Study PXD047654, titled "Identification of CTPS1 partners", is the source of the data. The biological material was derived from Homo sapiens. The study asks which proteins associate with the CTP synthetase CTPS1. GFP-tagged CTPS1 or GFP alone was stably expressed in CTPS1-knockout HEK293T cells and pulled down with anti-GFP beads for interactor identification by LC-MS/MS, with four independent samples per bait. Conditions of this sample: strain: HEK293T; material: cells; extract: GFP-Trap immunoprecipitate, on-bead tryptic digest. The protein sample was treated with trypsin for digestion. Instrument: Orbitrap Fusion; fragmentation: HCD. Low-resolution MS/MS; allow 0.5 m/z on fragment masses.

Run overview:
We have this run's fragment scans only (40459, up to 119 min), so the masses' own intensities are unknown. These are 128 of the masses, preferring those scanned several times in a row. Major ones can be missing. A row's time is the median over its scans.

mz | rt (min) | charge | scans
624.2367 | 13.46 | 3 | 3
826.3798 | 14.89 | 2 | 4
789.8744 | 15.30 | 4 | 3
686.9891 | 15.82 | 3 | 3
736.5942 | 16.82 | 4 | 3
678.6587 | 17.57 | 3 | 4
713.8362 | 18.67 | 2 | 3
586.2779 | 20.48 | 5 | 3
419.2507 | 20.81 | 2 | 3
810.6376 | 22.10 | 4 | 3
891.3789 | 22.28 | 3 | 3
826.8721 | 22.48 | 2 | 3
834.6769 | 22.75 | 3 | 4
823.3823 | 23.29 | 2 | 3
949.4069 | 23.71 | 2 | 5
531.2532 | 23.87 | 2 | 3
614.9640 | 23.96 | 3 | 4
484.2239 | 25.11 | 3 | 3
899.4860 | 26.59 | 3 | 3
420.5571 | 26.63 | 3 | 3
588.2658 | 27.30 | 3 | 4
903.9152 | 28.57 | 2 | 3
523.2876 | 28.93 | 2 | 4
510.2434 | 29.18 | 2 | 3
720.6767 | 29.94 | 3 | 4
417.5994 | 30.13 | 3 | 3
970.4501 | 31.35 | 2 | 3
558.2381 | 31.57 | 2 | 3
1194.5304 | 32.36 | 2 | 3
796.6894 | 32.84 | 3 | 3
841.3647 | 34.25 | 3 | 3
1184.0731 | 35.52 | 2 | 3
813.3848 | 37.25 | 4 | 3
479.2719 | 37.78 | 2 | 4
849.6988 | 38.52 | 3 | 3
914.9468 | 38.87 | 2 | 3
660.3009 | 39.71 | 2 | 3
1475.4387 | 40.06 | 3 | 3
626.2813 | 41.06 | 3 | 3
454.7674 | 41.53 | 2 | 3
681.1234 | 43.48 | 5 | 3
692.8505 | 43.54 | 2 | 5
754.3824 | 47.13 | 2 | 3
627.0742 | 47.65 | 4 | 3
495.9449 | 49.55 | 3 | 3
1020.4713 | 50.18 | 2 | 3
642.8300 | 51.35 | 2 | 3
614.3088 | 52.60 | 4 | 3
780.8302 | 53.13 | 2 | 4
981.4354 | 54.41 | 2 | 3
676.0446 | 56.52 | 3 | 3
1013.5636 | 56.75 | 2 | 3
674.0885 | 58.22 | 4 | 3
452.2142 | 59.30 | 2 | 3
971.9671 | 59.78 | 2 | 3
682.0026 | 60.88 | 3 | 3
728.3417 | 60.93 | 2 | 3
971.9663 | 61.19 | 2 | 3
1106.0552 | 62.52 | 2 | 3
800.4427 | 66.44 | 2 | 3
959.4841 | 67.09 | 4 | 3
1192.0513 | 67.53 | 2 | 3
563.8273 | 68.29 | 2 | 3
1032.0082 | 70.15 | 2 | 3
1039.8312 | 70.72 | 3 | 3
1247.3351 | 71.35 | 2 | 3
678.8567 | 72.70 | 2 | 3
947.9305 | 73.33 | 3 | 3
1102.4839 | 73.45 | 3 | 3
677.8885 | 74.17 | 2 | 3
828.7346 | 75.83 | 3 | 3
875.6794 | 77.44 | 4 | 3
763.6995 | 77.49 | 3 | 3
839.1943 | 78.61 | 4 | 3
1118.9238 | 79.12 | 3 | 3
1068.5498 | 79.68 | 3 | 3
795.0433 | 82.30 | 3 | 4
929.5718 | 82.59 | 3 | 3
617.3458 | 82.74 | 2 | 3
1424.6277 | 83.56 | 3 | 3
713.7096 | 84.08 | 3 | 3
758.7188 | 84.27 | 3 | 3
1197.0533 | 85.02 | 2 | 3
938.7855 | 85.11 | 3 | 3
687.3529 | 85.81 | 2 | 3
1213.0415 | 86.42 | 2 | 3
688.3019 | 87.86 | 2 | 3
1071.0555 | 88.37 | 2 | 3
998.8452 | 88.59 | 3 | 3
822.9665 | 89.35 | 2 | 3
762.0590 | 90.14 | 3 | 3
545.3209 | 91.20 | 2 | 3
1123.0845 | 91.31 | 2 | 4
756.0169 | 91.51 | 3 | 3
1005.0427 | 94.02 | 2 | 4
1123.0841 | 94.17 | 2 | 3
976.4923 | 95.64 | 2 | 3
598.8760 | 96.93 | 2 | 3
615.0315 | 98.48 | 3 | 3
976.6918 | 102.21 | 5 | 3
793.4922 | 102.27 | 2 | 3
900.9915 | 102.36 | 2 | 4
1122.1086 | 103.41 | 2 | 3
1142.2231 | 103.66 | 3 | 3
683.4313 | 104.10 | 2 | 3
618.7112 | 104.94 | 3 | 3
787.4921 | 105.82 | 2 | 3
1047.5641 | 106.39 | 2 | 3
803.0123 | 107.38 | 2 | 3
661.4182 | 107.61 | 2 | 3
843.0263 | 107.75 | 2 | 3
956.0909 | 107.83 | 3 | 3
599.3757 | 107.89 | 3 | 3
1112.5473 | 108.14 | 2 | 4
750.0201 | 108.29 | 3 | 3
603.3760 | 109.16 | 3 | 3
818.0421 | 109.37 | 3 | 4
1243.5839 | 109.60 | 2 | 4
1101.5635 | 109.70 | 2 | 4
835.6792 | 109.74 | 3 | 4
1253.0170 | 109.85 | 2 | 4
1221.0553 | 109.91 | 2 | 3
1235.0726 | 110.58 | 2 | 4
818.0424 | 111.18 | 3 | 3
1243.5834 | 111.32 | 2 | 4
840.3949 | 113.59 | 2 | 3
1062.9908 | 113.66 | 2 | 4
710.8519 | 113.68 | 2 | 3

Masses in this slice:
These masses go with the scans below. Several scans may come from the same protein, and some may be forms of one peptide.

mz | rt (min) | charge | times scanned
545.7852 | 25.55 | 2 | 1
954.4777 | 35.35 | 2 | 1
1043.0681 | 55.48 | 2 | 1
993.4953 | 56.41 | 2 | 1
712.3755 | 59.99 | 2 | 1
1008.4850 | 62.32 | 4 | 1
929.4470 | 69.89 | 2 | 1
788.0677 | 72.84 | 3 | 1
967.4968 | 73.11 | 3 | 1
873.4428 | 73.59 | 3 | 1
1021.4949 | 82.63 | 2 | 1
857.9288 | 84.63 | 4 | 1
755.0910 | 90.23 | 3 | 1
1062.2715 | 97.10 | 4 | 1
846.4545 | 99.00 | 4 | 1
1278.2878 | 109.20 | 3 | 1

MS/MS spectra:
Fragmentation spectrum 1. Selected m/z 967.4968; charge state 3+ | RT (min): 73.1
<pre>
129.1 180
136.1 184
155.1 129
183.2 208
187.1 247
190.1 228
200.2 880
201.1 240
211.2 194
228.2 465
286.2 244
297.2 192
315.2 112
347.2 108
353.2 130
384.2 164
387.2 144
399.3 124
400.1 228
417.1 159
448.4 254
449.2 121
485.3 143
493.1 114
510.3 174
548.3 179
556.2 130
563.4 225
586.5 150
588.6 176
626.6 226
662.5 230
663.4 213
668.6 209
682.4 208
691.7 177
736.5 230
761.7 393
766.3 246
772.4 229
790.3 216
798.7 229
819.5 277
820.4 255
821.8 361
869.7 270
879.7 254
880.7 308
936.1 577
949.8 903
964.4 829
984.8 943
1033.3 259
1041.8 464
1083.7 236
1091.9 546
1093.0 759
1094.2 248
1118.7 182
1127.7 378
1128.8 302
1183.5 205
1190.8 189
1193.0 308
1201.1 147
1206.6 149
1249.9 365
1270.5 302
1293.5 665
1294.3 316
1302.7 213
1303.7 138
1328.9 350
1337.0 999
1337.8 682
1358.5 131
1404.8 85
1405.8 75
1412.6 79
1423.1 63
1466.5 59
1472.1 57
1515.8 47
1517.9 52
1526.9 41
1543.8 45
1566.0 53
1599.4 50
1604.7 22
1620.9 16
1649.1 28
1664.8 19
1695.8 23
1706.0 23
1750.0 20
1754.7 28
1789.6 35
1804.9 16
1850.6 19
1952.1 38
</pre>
Assigned peaks:
347.2 → y3 +SLK
448.4 → y4 +T
563.4 → y5 +D
662.5 → y6 +V
761.7 → y7 +V
1302.7 → y12
879.7 → y16++
936.1 → y17++ +I
984.8 → y18++ +P
1041.8 → y19++ +N
1091.9 → y20++ +T
1127.7 → y21++ +A
1249.9 → y23++ +DE
1293.5 → y24++ +S
1337.0 → y25++ +S
228.2 → b2 +NL
315.2 → b3 +S
129.1 → y1-H2O
1118.7 → y21-H2O++
211.2 → b2-NH3
297.2 → b3-H2O
384.2 → b4-H2O
200.2 → a2
1303.7 → y12 isotope
Top candidate: NLSSDEATNPISRVLNGNQQVVDTSLK as its M+1 isotope
P(correct): 0.85
Could also be: NLSSDEATNPISRVLN[+0.9840]GNQQVVDTSLK [0.10]

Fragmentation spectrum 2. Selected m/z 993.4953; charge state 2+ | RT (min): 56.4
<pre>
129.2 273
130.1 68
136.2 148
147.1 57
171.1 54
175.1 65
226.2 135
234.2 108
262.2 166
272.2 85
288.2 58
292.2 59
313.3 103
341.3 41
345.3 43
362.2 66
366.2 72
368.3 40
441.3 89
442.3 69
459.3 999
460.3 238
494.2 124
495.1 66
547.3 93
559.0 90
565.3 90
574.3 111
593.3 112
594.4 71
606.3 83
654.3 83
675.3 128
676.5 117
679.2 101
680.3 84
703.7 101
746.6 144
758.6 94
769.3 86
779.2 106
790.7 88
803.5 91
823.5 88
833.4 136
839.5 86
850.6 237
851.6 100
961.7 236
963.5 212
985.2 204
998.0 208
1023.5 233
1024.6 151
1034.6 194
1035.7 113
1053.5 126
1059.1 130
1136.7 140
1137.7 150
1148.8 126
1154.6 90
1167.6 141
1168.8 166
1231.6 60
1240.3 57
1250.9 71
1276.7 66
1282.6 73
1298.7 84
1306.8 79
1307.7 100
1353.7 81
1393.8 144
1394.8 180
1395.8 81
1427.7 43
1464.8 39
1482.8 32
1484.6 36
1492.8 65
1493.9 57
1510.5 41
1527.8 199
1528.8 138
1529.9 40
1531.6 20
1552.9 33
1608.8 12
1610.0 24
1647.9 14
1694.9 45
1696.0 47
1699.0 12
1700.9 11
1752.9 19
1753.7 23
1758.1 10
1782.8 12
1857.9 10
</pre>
Assigned peaks:
147.1 → y1 +K
234.2 → y2 +S
459.3 → y4 +PQ
574.3 → y5 +D
675.3 → y6 +T
1023.5 → y9 +ANY
1136.7 → y10 +L
1306.8 → y12 +GL
1393.8 → y13 +S
1492.8 → y14 +V
1694.9 → y16 +SD
1857.9 → y17 +Y
292.2 → b2 +KY
494.2 → b4 +SD
593.3 → b5 +V
850.6 → b8 +SGL
963.5 → b9 +L
1034.6 → b10 +A
1148.8 → b11 +N
1527.8 → b14 +YTD
1752.9 → b16 +PQ
129.2 → y1-H2O
345.3 → y3-NH3
441.3 → y4-H2O
1231.6 → y11-H2O
833.4 → b8-NH3
1394.8 → b13-H2O
565.3 → a5
136.2 → immonium Y
460.3 → y4 isotope
851.6 → b8 isotope
1024.6 → y9 isotope
1035.7 → b10 isotope
1493.9 → y14 isotope
1528.8 → b14 isotope
1696.0 → y16 isotope
1753.7 → b16 isotope
Top candidate: KYSDVSGLLANYTDPQSK
P(correct): 0.99
Could also be: n/a

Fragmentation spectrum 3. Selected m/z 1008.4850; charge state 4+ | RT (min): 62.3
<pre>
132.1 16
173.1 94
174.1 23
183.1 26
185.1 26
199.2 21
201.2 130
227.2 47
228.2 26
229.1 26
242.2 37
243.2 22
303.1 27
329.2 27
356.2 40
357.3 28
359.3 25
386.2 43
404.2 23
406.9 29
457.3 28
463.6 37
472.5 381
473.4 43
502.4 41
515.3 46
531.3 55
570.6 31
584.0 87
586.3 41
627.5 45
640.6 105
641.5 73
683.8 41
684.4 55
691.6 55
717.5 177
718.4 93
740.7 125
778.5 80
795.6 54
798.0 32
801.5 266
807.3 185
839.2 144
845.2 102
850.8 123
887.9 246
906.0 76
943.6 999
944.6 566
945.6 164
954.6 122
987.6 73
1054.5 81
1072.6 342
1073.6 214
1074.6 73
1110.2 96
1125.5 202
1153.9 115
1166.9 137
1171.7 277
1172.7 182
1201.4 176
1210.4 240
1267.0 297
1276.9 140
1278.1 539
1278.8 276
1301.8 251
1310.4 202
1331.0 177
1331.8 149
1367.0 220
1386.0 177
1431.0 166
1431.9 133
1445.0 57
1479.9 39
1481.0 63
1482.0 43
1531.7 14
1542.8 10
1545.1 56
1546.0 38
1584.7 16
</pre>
Assigned peaks:
132.1 → y1 +L
531.3 → y4 +RNE
717.5 → y5 +W
359.3 → y5++
943.6 → y7 +PE
472.5 → y7++
1072.6 → y8 +E
1171.7 → y9 +V
586.3 → y9++
1276.9 → y22++
1153.9 → y30+++
1278.1 → y34+++
201.2 → b2 +LS
683.8 → b13++
740.7 → b14++ +L
1210.4 → b23++
1267.0 → b24++ +L
1310.4 → b25++ +S
1367.0 → b26++ +L
1431.0 → b27++ +Q
954.6 → b27+++
1545.1 → b29++ +VE
1054.5 → y8-H2O
183.1 → b2-H2O
1201.4 → b23-H2O++
807.3 → b23+++ or y13++
718.4 → y5 isotope
944.6 → y7 isotope
1073.6 → y8 isotope
1172.7 → y9 isotope
Top candidate: LSPSTSGPHSHDYLPQEREGEGGLSLQVEPEWRNEL
P(correct): 0.90
Could also be: n/a

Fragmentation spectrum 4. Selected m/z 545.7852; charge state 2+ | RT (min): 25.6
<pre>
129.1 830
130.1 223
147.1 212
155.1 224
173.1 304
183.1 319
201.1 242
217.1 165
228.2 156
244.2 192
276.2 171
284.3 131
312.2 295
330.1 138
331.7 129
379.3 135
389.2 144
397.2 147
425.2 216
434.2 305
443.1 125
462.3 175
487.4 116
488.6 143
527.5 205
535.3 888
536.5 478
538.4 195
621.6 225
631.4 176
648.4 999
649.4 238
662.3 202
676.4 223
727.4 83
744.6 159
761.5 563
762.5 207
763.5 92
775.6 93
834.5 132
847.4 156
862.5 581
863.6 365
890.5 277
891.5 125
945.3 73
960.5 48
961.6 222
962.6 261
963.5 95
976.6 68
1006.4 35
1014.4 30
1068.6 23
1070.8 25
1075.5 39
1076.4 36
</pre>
Assigned peaks:
147.1 → y1 +K
276.2 → y2 +E
434.2 → y4 +SA
535.3 → y5 +T
648.4 → y6 +L
761.5 → y7 +L
890.5 → y8 +E
961.6 → y9 +A
201.1 → b2 +EA
330.1 → b3 +E
129.1 → y1-H2O
631.4 → y6-NH3
183.1 → b2-H2O
312.2 → b3-H2O
425.2 → b4-H2O
538.4 → b5-H2O
173.1 → a2
649.4 → y6 isotope
762.5 → y7 isotope
891.5 → y8 isotope
Top candidate: EAELLTSAEK
P(correct): 0.99
Could also be: n/a

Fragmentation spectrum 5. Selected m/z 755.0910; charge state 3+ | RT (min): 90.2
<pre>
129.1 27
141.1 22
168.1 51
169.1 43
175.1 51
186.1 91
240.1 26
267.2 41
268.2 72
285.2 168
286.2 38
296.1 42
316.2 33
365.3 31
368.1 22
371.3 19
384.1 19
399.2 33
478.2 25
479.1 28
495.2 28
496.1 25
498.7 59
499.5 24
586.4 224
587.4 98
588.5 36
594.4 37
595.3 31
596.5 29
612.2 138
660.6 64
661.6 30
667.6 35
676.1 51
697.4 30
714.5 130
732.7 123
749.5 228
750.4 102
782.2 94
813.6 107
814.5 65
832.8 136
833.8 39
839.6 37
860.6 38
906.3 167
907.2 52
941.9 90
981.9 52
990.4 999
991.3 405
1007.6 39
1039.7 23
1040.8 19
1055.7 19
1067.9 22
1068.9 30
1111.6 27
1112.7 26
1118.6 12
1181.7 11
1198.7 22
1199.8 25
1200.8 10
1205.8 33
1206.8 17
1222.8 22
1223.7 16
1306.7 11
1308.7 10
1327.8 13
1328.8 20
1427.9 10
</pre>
Assigned peaks:
175.1 → y1 +R
1222.8 → y11
612.2 → y11++
676.1 → y12++ +Q
732.7 → y13++ +L
782.2 → y14++ +V
832.8 → y15++ +T
906.3 → y16++ +F
941.9 → y17++ +A
990.4 → y18++ +P
1039.7 → y19++ +V
186.1 → b2 +QG
285.2 → b3 +V
168.1 → b2-H2O
267.2 → b3-H2O
268.2 → b3-NH3
749.5 → prec-H2O+++
1223.7 → y11 isotope
Top candidate: QGVPAFTVLQPEGPLAVLRDR
P(correct): 0.99
Could also be: n/a

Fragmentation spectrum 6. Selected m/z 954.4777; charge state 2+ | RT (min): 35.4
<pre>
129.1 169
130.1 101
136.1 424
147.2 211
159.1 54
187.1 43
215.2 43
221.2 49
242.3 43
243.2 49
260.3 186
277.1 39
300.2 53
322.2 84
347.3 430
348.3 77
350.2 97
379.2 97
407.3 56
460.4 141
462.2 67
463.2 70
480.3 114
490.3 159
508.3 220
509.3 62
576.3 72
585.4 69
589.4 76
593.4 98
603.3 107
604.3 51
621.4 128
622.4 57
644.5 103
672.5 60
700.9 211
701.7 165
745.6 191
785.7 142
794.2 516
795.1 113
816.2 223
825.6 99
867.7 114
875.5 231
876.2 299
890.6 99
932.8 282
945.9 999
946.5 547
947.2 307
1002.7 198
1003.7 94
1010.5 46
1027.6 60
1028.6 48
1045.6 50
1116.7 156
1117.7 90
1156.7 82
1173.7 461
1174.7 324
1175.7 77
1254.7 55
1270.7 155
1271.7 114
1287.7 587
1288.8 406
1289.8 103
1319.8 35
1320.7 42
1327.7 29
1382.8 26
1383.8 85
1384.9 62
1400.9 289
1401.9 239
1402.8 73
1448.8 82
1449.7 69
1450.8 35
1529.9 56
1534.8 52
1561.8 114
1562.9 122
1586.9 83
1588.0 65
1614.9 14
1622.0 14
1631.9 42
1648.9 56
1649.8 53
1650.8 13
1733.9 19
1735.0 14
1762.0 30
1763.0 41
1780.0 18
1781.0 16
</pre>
Assigned peaks:
147.2 → y1 +K
260.3 → y2 +L
347.3 → y3 +S
460.4 → y4 +I
589.4 → y5 +E
745.6 → y6 +R
1002.7 → y9 +AGE
1116.7 → y10 +N
1173.7 → y11 +G
1287.7 → y12 +N
644.5 → y12++
1400.9 → y13 +L
700.9 → y13++
1529.9 → y14 +E
1586.9 → y15 +G
794.2 → y15++
875.5 → y16++ +Y
159.1 → b2 +TG
322.2 → b3 +Y
379.2 → b4 +G
508.3 → b5 +E
621.4 → b6 +L
1319.8 → b13
1448.8 → b14 +E
1561.8 → b15 +I
1648.9 → b16 +S
1762.0 → b17 +L
129.1 → y1-H2O
242.3 → y2-H2O
243.2 → y2-NH3
1156.7 → y11-NH3
1270.7 → y12-NH3
1382.8 → y13-H2O
1383.8 → y13-NH3
490.3 → b5-H2O
603.3 → b6-H2O
1631.9 → b16-NH3
480.3 → a5
593.4 → a6
1733.9 → a17
945.9 → prec-H2O++
136.1 → immonium Y
509.3 → b5 isotope
604.3 → b6-H2O isotope
622.4 → b6 isotope
1003.7 → y9 isotope
1117.7 → y10 isotope
1174.7 → y11 isotope
1271.7 → y12-NH3 isotope
1288.8 → y12 isotope
1384.9 → y13-NH3 isotope
1401.9 → y13 isotope
1449.7 → b14 isotope
1562.9 → b15 isotope
1588.0 → y15 isotope
1649.8 → b16 isotope
Top candidate: TGYGELNGNAGEREISLK
P(correct): 0.99
Could also be: n/a

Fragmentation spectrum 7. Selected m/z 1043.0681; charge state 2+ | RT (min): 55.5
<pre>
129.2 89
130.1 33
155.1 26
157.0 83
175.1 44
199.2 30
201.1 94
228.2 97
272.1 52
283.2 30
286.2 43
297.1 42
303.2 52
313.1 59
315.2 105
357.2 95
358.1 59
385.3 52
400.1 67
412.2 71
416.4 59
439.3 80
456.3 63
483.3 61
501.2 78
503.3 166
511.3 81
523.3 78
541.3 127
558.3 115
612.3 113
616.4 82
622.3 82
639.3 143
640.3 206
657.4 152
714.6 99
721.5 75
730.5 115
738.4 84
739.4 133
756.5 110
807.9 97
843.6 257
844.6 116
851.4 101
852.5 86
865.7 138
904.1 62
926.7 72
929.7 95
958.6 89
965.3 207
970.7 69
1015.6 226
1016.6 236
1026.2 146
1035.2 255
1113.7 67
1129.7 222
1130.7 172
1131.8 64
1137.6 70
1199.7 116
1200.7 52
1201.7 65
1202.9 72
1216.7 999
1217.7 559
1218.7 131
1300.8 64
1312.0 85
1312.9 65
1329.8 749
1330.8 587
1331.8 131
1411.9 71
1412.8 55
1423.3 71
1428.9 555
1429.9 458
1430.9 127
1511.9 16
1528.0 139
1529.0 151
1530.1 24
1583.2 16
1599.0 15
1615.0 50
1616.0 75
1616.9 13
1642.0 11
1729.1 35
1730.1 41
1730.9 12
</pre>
Assigned peaks:
303.2 → y2 +RK
416.4 → y3 +L
503.3 → y4 +S
616.4 → y5 +L
730.5 → y6 +N
843.6 → y7 +I
958.6 → y8 +D
1015.6 → y9 +G
1129.7 → y10 +N
1216.7 → y11 +S
1329.8 → y12 +I
1428.9 → y13 +V
1528.0 → y14 +V
1615.0 → y15 +S
1729.1 → y16 +N
929.7 → y17++ +E
965.3 → y18++ +A
157.0 → b2 +GV
228.2 → b3 +A
357.2 → b4 +E
558.3 → b6 +NS
657.4 → b7 +V
756.5 → b8 +V
286.2 → y2-NH3
1199.7 → y11-NH3
1411.9 → y13-NH3
541.3 → b6-NH3
639.3 → b7-H2O
640.3 → b7-NH3
738.4 → b8-H2O
739.4 → b8-NH3
851.4 → b9-H2O
129.2 → a2 or y1-H2O
844.6 → y7 isotope
1130.7 → y10 isotope
1200.7 → y11-NH3 isotope
1217.7 → y11 isotope
1330.8 → y12 isotope
1412.8 → y13-NH3 isotope
1429.9 → y13 isotope
1529.0 → y14 isotope
1730.1 → y16 isotope
Top candidate: GVAENSVVISNGDINLSLRK
P(correct): 0.99
Could also be: n/a

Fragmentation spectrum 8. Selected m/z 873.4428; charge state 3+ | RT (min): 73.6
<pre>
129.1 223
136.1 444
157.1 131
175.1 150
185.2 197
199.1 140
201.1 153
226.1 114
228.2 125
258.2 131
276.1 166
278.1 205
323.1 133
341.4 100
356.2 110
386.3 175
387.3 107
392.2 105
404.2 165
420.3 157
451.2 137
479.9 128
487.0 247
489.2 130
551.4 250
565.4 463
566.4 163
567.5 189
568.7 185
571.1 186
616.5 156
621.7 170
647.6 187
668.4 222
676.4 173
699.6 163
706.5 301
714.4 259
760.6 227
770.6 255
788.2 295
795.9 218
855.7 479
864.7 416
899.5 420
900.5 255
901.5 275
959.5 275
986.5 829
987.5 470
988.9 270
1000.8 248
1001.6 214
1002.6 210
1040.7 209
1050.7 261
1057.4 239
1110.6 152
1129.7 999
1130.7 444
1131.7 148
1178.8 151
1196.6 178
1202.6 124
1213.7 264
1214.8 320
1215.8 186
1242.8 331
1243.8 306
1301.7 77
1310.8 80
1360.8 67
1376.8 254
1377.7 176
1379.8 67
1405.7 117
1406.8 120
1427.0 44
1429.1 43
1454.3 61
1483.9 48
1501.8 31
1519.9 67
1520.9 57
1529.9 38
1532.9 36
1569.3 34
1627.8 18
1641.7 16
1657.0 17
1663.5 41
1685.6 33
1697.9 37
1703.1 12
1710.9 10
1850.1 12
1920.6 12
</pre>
Assigned peaks:
404.2 → y3 +QEK
551.4 → y4 +F
714.4 → y5 +Y
899.5 → y7 +AN
986.5 → y8 +S
1213.7 → y10 +NL
1376.8 → y11 +Y
185.2 → b2 +LA
901.5 → b9
451.2 → b9++
1000.8 → b10 +V
1129.7 → b11 +E
565.4 → b11++
1242.8 → b12 +I
1519.9 → b14 +YN
760.6 → b14++
129.1 → y1-H2O
258.2 → y2-H2O
386.3 → y3-H2O
1196.6 → y10-NH3
1501.8 → b14-H2O
157.1 → a2
276.1 → y2 or y4++
136.1 → immonium Y
900.5 → y7 isotope
987.5 → y8 isotope
1130.7 → b11 isotope
1243.8 → b12 isotope
1377.7 → y11 isotope
1520.9 → b14 isotope
Top candidate: LAVSRTDGTVEIYNLSANYFQEK
P(correct): 0.99
Could also be: n/a

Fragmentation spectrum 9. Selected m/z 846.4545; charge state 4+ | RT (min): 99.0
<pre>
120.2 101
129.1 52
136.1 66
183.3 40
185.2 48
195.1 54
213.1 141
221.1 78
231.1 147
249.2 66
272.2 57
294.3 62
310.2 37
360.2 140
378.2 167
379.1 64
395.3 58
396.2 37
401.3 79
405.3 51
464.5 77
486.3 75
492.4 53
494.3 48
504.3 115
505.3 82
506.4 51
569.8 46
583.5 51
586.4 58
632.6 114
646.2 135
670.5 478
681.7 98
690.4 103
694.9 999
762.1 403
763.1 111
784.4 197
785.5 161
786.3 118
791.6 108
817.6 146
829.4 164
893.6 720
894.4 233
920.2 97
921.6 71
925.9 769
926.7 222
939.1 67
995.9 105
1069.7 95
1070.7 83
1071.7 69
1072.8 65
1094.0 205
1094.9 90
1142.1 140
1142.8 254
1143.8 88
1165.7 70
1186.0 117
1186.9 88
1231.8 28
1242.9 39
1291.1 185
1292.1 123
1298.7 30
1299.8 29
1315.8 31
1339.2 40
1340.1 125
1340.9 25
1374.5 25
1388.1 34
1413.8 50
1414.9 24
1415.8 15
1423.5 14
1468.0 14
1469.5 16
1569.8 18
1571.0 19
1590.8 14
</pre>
Assigned peaks:
294.3 → y2 +FK
504.3 → y4 +PL
632.6 → y5 +K
817.6 → y7 +GQ
1165.7 → y10 +GYQ
583.5 → y10++
1413.8 → y12 +TF
1569.8 → y14 +GV
569.8 → y15+++ +H
939.1 → y17++ +GL
995.9 → y18++ +L
1094.0 → y20++ +PV
1142.1 → y21++ +P
762.1 → y21+++
1186.0 → y22++ +S
1291.1 → y24++ +PL
1339.2 → y25++ +P
893.6 → y25+++
1388.1 → y26++ +P
925.9 → y26+++
249.2 → b2 +FT
129.1 → y1-H2O
486.3 → y4-H2O
231.1 → b2-H2O
378.2 → b3-H2O
784.4 → b7-H2O
829.4 → b16-H2O++
221.1 → a2
120.2 → immonium F
136.1 → immonium Y
1414.9 → y12 isotope
1571.0 → y14 isotope
Top candidate: FTFPDPPPLSPPVLGLHGVTFGYQGQKPLFK as its M+1 isotope
P(correct): 0.60
Could also be: anything else [0.40]

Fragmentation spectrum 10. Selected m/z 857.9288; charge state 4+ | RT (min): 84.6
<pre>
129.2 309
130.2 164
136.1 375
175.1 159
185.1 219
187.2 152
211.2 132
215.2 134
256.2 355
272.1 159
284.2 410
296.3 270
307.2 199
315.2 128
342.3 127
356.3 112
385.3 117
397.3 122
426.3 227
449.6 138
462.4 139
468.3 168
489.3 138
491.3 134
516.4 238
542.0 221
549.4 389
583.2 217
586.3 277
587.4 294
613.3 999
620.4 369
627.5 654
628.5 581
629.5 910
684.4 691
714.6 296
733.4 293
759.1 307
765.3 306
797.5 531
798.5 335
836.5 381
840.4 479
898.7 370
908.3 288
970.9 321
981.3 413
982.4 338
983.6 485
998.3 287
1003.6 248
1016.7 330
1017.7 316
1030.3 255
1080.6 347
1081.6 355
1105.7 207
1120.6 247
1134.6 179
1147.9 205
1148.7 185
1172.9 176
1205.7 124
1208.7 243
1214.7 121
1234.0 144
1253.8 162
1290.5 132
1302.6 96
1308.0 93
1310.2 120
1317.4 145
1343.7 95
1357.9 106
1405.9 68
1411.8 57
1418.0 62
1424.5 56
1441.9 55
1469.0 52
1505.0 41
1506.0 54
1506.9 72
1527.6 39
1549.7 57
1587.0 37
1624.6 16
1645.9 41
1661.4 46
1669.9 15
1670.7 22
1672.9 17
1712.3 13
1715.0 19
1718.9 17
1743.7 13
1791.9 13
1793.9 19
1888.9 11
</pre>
Assigned peaks:
175.1 → y1 +R
272.1 → y2 +P
516.4 → y4 +PM[+15.9949]
613.3 → y5 +P
307.2 → y5++
684.4 → y6 +A
797.5 → y7 +I
983.6 → y8 +W
1080.6 → y9 +P
1208.7 → y10 +Q
1506.0 → y13 +PTV
765.3 → y21+++
215.2 → b2 +IT
1134.6 → b10
1205.7 → b11 +A
1793.9 → b17
1505.0 → b28++
296.3 → b3-H2O
187.2 → a2
798.5 → y7 isotope
Top candidate: ITVFDENADEASTAELSKPTVQPWIAPPM[+15.9949]PR as its M+2 isotope
P(correct): 0.98
Could also be: n/a

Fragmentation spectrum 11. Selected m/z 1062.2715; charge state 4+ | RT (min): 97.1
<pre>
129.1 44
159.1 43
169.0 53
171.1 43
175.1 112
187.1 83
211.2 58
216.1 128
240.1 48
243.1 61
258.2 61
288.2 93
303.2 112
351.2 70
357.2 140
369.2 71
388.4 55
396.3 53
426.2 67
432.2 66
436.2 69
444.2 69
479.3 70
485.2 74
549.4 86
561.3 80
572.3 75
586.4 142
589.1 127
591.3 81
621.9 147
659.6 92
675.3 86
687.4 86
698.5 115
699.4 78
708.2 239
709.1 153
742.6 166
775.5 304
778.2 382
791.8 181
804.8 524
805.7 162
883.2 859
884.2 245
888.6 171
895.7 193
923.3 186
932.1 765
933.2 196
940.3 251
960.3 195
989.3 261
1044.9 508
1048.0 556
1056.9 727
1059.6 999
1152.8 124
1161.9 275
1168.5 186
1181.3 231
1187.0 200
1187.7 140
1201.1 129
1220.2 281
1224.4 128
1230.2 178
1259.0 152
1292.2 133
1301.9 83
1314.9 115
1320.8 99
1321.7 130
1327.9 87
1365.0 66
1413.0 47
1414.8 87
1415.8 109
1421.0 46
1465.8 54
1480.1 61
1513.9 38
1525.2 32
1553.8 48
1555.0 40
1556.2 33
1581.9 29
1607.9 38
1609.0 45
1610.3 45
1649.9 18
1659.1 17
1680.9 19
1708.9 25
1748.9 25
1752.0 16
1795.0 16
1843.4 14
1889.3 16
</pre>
Assigned peaks:
175.1 → y1 +R
303.2 → y2 +Q
432.2 → y3 +E
775.5 → y7
388.4 → y7++
888.6 → y8 +L
659.6 → y12++
1414.8 → y13 +P
708.2 → y13++
1581.9 → y14 +S[+79.9663]
932.1 → y17++ +PLA
989.3 → y18++ +N
1421.0 → y25++
187.1 → b2 +AD
288.2 → b3 +T
742.6 → y14-H3PO4++
778.2 → y15-H3PO4++
1748.9 → y16-NH3
940.3 → y18-H3PO4++
1048.0 → y20-H3PO4++
1480.1 → y27-H3PO4++
169.0 → b2-H2O
357.2 → b4-H2O
444.2 → b5-H2O
572.3 → b6-H2O
1059.6 → b11-H2O
159.1 → a2
883.2 → y17-H3PO4++ or y16++
Top candidate: ADTSSQGALVFLSKDYEIESQNPLAS[+79.9663]PTNTLLGSAKEQR
P(correct): 0.95
Could also be: n/a

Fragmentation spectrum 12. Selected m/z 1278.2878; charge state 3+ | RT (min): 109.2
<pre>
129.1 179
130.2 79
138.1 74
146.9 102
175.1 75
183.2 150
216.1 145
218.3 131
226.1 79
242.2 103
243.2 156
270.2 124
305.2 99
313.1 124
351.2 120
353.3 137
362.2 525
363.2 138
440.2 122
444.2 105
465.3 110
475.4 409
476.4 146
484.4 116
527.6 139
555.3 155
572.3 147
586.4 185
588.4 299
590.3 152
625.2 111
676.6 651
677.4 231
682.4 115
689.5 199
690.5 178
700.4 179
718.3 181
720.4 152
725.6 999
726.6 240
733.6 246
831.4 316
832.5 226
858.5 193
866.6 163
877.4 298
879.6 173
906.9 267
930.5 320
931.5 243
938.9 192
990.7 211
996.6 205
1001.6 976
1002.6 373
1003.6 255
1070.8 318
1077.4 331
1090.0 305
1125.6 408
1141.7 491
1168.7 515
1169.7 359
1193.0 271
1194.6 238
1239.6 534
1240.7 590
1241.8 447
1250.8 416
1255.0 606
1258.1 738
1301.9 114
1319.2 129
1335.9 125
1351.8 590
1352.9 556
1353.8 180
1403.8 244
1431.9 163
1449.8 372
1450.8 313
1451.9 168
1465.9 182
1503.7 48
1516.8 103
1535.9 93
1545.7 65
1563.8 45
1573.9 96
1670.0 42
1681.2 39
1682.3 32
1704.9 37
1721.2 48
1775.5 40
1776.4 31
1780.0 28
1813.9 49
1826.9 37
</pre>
Relative to scan 11, the neutral mass is about 413.22 Da lighter. Moved by the same mass, divided by the ion's charge: that scan's y7 to 362.2 (y4 here), y8 to 475.4 (y5 here), y13 to 1001.6 (y10 here), y14 to 1168.7 (y11 here), y17++ to 725.6 (y14++ here).
Assigned peaks:
218.3 → y2 +AK
305.2 → y3 +S
362.2 → y4 +G
475.4 → y5 +L
588.4 → y6 +L
689.5 → y7 +T
1001.6 → y10 +PTN
1168.7 → y11 +S[+79.9663]
1239.6 → y12 +A
1449.8 → y14 +PL
725.6 → y14++
1563.8 → y15 +N
1255.0 → y35+++
590.3 → b6
718.3 → b8 +GA
831.4 → b9 +L
930.5 → b10 +V
1077.4 → b11 +F
1193.0 → b22++
129.1 → y1-H2O
1141.7 → y12-H3PO4
1351.8 → y14-H3PO4
676.6 → y14-H3PO4++
1465.9 → y15-H3PO4
1545.7 → y15-H2O
733.6 → y15-H3PO4++
1681.2 → y32-H3PO4++
270.2 → b3-H2O
444.2 → b5-H2O
572.3 → b6-H2O
700.4 → b8-H2O
1503.7 → b15-NH3
363.2 → y4 isotope
476.4 → y5 isotope
931.5 → b10 isotope
1002.6 → y10 isotope
1169.7 → y11 isotope
1352.9 → y14-H3PO4 isotope
1450.8 → y14 isotope
Top candidate: ADTSSQGALVFLSKDYEIESQNPLAS[+79.9663]PTNTLLGSAK
P(correct): 0.98
Could also be: n/a

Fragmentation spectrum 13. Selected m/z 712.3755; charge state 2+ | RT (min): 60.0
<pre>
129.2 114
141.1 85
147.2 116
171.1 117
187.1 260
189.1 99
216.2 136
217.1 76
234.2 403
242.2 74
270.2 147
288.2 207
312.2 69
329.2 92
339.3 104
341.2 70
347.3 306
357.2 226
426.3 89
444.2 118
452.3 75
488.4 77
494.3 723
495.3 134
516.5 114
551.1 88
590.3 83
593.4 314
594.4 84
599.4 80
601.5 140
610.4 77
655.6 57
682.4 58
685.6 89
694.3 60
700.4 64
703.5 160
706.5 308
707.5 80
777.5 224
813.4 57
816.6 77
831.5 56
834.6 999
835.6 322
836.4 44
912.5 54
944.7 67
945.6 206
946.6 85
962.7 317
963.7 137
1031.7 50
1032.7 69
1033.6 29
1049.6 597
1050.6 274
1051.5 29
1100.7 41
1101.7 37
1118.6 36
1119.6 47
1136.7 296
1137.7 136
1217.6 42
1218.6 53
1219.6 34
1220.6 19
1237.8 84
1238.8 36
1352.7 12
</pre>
Assigned peaks:
147.2 → y1 +K
234.2 → y2 +S
347.3 → y3 +L
494.3 → y4 +F
593.4 → y5 +V
706.5 → y6 +L
777.5 → y7 +A
834.6 → y8 +G
962.7 → y9 +Q
1049.6 → y10 +S
1136.7 → y11 +S
1237.8 → y12 +T
1352.7 → y13 +D
187.1 → b2 +AD
288.2 → b3 +T
590.3 → b6 +SSQ
831.5 → b9 +GAL
129.2 → y1-H2O
216.2 → y2-H2O
329.2 → y3-H2O
816.6 → y8-H2O
944.7 → y9-H2O
945.6 → y9-NH3
1031.7 → y10-H2O
1032.7 → y10-NH3
516.5 → y10-H2O++
1118.6 → y11-H2O
1119.6 → y11-NH3
610.4 → y12-H2O++
270.2 → b3-H2O
357.2 → b4-H2O
444.2 → b5-H2O
700.4 → b8-H2O
813.4 → b9-H2O
912.5 → b10-H2O
703.5 → prec-H2O++
495.3 → y4 isotope
594.4 → y5 isotope
707.5 → y6 isotope
835.6 → y8 isotope
946.6 → y9-NH3 isotope
963.7 → y9 isotope
1033.6 → y10-NH3 isotope
1050.6 → y10 isotope
1137.7 → y11 isotope
1238.8 → y12 isotope
Top candidate: ADTSSQGALVFLSK
P(correct): 0.99
Could also be: n/a

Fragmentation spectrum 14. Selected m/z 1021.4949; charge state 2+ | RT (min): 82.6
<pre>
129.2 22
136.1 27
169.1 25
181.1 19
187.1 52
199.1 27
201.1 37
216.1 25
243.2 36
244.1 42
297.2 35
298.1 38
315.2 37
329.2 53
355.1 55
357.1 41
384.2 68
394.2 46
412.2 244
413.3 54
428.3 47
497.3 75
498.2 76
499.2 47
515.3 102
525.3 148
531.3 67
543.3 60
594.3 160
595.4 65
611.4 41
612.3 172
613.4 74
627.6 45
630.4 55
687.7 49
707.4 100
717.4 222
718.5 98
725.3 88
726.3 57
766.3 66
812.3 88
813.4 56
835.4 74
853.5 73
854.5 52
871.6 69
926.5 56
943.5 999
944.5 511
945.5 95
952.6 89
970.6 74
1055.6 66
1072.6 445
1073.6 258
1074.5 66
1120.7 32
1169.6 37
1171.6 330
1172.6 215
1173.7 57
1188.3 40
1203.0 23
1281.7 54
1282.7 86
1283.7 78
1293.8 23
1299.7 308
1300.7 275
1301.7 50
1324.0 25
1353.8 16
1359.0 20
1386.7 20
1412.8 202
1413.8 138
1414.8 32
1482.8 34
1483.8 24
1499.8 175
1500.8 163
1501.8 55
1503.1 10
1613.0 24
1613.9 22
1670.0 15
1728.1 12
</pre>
Compared with scan 3, this peptide measures about 1988.94 Da lighter. The peaks in common include that scan's y4, y5, y7, y8 and y9.
Assigned peaks:
531.3 → y4
717.4 → y5 +W
943.5 → y7 +PE
1072.6 → y8 +E
1171.6 → y9 +V
1299.7 → y10 +Q
1412.8 → y11 +L
1499.8 → y12 +S
1613.0 → y13 +L
1670.0 → y14 +G
187.1 → b2 +EG
543.3 → b6
630.4 → b7 +S
871.6 → b9 +LQ
970.6 → b10 +V
243.2 → y2-H2O
244.1 → y2-NH3
926.5 → y7-NH3
1055.6 → y8-NH3
1281.7 → y10-H2O
1282.7 → y10-NH3
1482.8 → y12-NH3
169.1 → b2-H2O
298.1 → b3-H2O
355.1 → b4-H2O
412.2 → b5-H2O
525.3 → b6-H2O
612.3 → b7-H2O
725.3 → b8-H2O
853.5 → b9-H2O
952.6 → b10-H2O
515.3 → a6
413.3 → b5-H2O isotope
613.4 → b7-H2O isotope
718.5 → y5 isotope
944.5 → y7 isotope
1073.6 → y8 isotope
1172.6 → y9 isotope
1283.7 → y10-NH3 isotope
1300.7 → y10 isotope
1413.8 → y11 isotope
1500.8 → y12 isotope
1613.9 → y13 isotope
Top candidate: EGEGGLSLQVEPEWRNEL
P(correct): 0.99
Could also be: n/a

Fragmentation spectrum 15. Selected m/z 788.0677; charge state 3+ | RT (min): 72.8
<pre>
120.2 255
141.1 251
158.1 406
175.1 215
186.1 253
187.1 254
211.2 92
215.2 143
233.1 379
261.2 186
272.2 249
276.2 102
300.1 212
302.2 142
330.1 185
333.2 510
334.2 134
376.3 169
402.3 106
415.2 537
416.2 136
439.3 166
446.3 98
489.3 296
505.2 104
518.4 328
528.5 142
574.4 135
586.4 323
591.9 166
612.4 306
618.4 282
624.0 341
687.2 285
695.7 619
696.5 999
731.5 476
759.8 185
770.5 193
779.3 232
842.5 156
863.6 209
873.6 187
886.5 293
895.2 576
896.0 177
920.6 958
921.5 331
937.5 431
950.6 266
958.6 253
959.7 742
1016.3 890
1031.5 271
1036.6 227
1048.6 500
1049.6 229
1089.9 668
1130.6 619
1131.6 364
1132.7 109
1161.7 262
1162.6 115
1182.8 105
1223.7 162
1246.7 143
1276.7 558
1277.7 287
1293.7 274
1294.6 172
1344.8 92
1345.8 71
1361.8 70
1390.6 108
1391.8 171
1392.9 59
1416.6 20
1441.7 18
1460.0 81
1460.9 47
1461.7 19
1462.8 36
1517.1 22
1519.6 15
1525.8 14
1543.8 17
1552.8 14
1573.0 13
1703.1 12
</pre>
Assigned peaks: no ion series assigned
Top candidate: not identified

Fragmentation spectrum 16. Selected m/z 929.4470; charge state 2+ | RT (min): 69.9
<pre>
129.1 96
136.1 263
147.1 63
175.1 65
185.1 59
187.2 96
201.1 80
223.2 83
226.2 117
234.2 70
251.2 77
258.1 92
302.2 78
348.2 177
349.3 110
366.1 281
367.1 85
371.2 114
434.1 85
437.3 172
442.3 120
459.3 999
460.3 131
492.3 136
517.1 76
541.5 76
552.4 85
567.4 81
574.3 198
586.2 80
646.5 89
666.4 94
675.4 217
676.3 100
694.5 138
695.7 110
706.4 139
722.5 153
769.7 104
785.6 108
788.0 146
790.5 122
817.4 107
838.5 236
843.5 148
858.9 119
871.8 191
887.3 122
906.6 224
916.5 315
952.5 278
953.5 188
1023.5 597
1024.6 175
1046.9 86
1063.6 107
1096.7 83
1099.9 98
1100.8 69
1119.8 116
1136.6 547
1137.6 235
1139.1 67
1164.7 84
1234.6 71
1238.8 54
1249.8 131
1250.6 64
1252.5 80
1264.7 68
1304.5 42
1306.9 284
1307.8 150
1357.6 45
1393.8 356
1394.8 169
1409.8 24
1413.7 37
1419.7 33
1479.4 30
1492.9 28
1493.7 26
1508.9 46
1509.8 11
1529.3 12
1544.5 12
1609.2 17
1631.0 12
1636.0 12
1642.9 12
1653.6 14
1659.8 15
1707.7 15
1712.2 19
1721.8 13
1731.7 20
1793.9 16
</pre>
Compared with scan 2, this peptide measures about 128.10 Da lighter. The peaks in common include scan 2's y4, y5, y6, y9, y10, y12, y13 and y14. Moved by the same mass: scan 2's b4 to 366.1 (b3 here), b8 to 722.5 (b7 here), b10 to 906.6 (b9 here).
Assigned peaks:
147.1 → y1 +K
234.2 → y2 +S
459.3 → y4 +PQ
574.3 → y5 +D
675.4 → y6 +T
838.5 → y7 +Y
952.5 → y8 +N
1023.5 → y9 +A
1136.6 → y10 +L
1249.8 → y11 +L
1306.9 → y12 +G
1393.8 → y13 +S
1492.9 → y14 +V
251.2 → b2 +YS
366.1 → b3 +D
552.4 → b5 +VS
722.5 → b7 +GL
906.6 → b9 +LA
442.3 → y4-NH3
348.2 → b3-H2O
817.4 → b8-H2O
223.2 → a2
437.3 → a4
694.5 → a7
367.1 → b3 isotope
460.3 → y4 isotope
676.3 → y6 isotope
953.5 → y8 isotope
1024.6 → y9 isotope
1137.6 → y10 isotope
1250.6 → y11 isotope
1307.8 → y12 isotope
1394.8 → y13 isotope
1493.7 → y14 isotope
Top candidate: YSDVSGLLANYTDPQSK
P(correct): 0.99
Could also be: n/a

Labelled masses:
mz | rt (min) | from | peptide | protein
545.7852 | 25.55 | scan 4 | EAELLTSAEK | BUB1B
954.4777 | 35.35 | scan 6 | TGYGELNGNAGEREISLK | NUFIP2
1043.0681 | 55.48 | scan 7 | GVAENSVVISNGDINLSLRK | COIL
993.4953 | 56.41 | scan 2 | KYSDVSGLLANYTDPQSK | INO80C
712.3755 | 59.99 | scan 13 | ADTSSQGALVFLSK | NUFIP2
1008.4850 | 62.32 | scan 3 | LSPSTSGPHSHDYLPQEREGEGGLSLQVEPEWRNEL | MOV10
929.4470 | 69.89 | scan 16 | YSDVSGLLANYTDPQSK | INO80C
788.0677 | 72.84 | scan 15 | not assigned | -
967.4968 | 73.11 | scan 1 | NLSSDEATNPISRVLNGNQQVVDTSLK as its M+1 isotope | NUFIP2
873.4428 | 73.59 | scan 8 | LAVSRTDGTVEIYNLSANYFQEK | UTP4
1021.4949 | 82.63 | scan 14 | EGEGGLSLQVEPEWRNEL | MOV10
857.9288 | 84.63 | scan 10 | ITVFDENADEASTAELSKPTVQPWIAPPM[+15.9949]PR as its M+2 isotope | BUB1B
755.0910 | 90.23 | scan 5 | QGVPAFTVLQPEGPLAVLRDR | FPGS
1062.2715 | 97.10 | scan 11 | ADTSSQGALVFLSKDYEIESQNPLAS[+79.9663]PTNTLLGSAKEQR | NUFIP2
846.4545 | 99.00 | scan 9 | FTFPDPPPLSPPVLGLHGVTFGYQGQKPLFK as its M+1 isotope (uncertain) | ABCF1, if the peptide is right
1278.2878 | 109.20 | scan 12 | ADTSSQGALVFLSKDYEIESQNPLAS[+79.9663]PTNTLLGSAK | NUFIP2

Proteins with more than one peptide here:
- Scans 1, 6, 11, 12 and 13: 5 peptides of FMR1-interacting protein NUFIP2 (NUFIP2, Q7Z417). These scans cover residues 92-136 and 604-642 of its 695 residues.
- Scans 2 and 16: 2 peptides of INO80 complex subunit C (INO80C, Q6PI98). These scans cover residues 141-158 of its 192 residues.
- Scans 3 and 14: 2 peptides of Helicase MOV-10 (MOV10, Q9HCE1). These scans cover residues 968-1003 of its 1003 residues.
- Scans 4 and 10: 2 peptides of Mitotic checkpoint serine/threonine-protein kinase BUB1 beta (BUB1B, O60566). These scans cover residues 272-302 and 429-438 of its 1050 residues.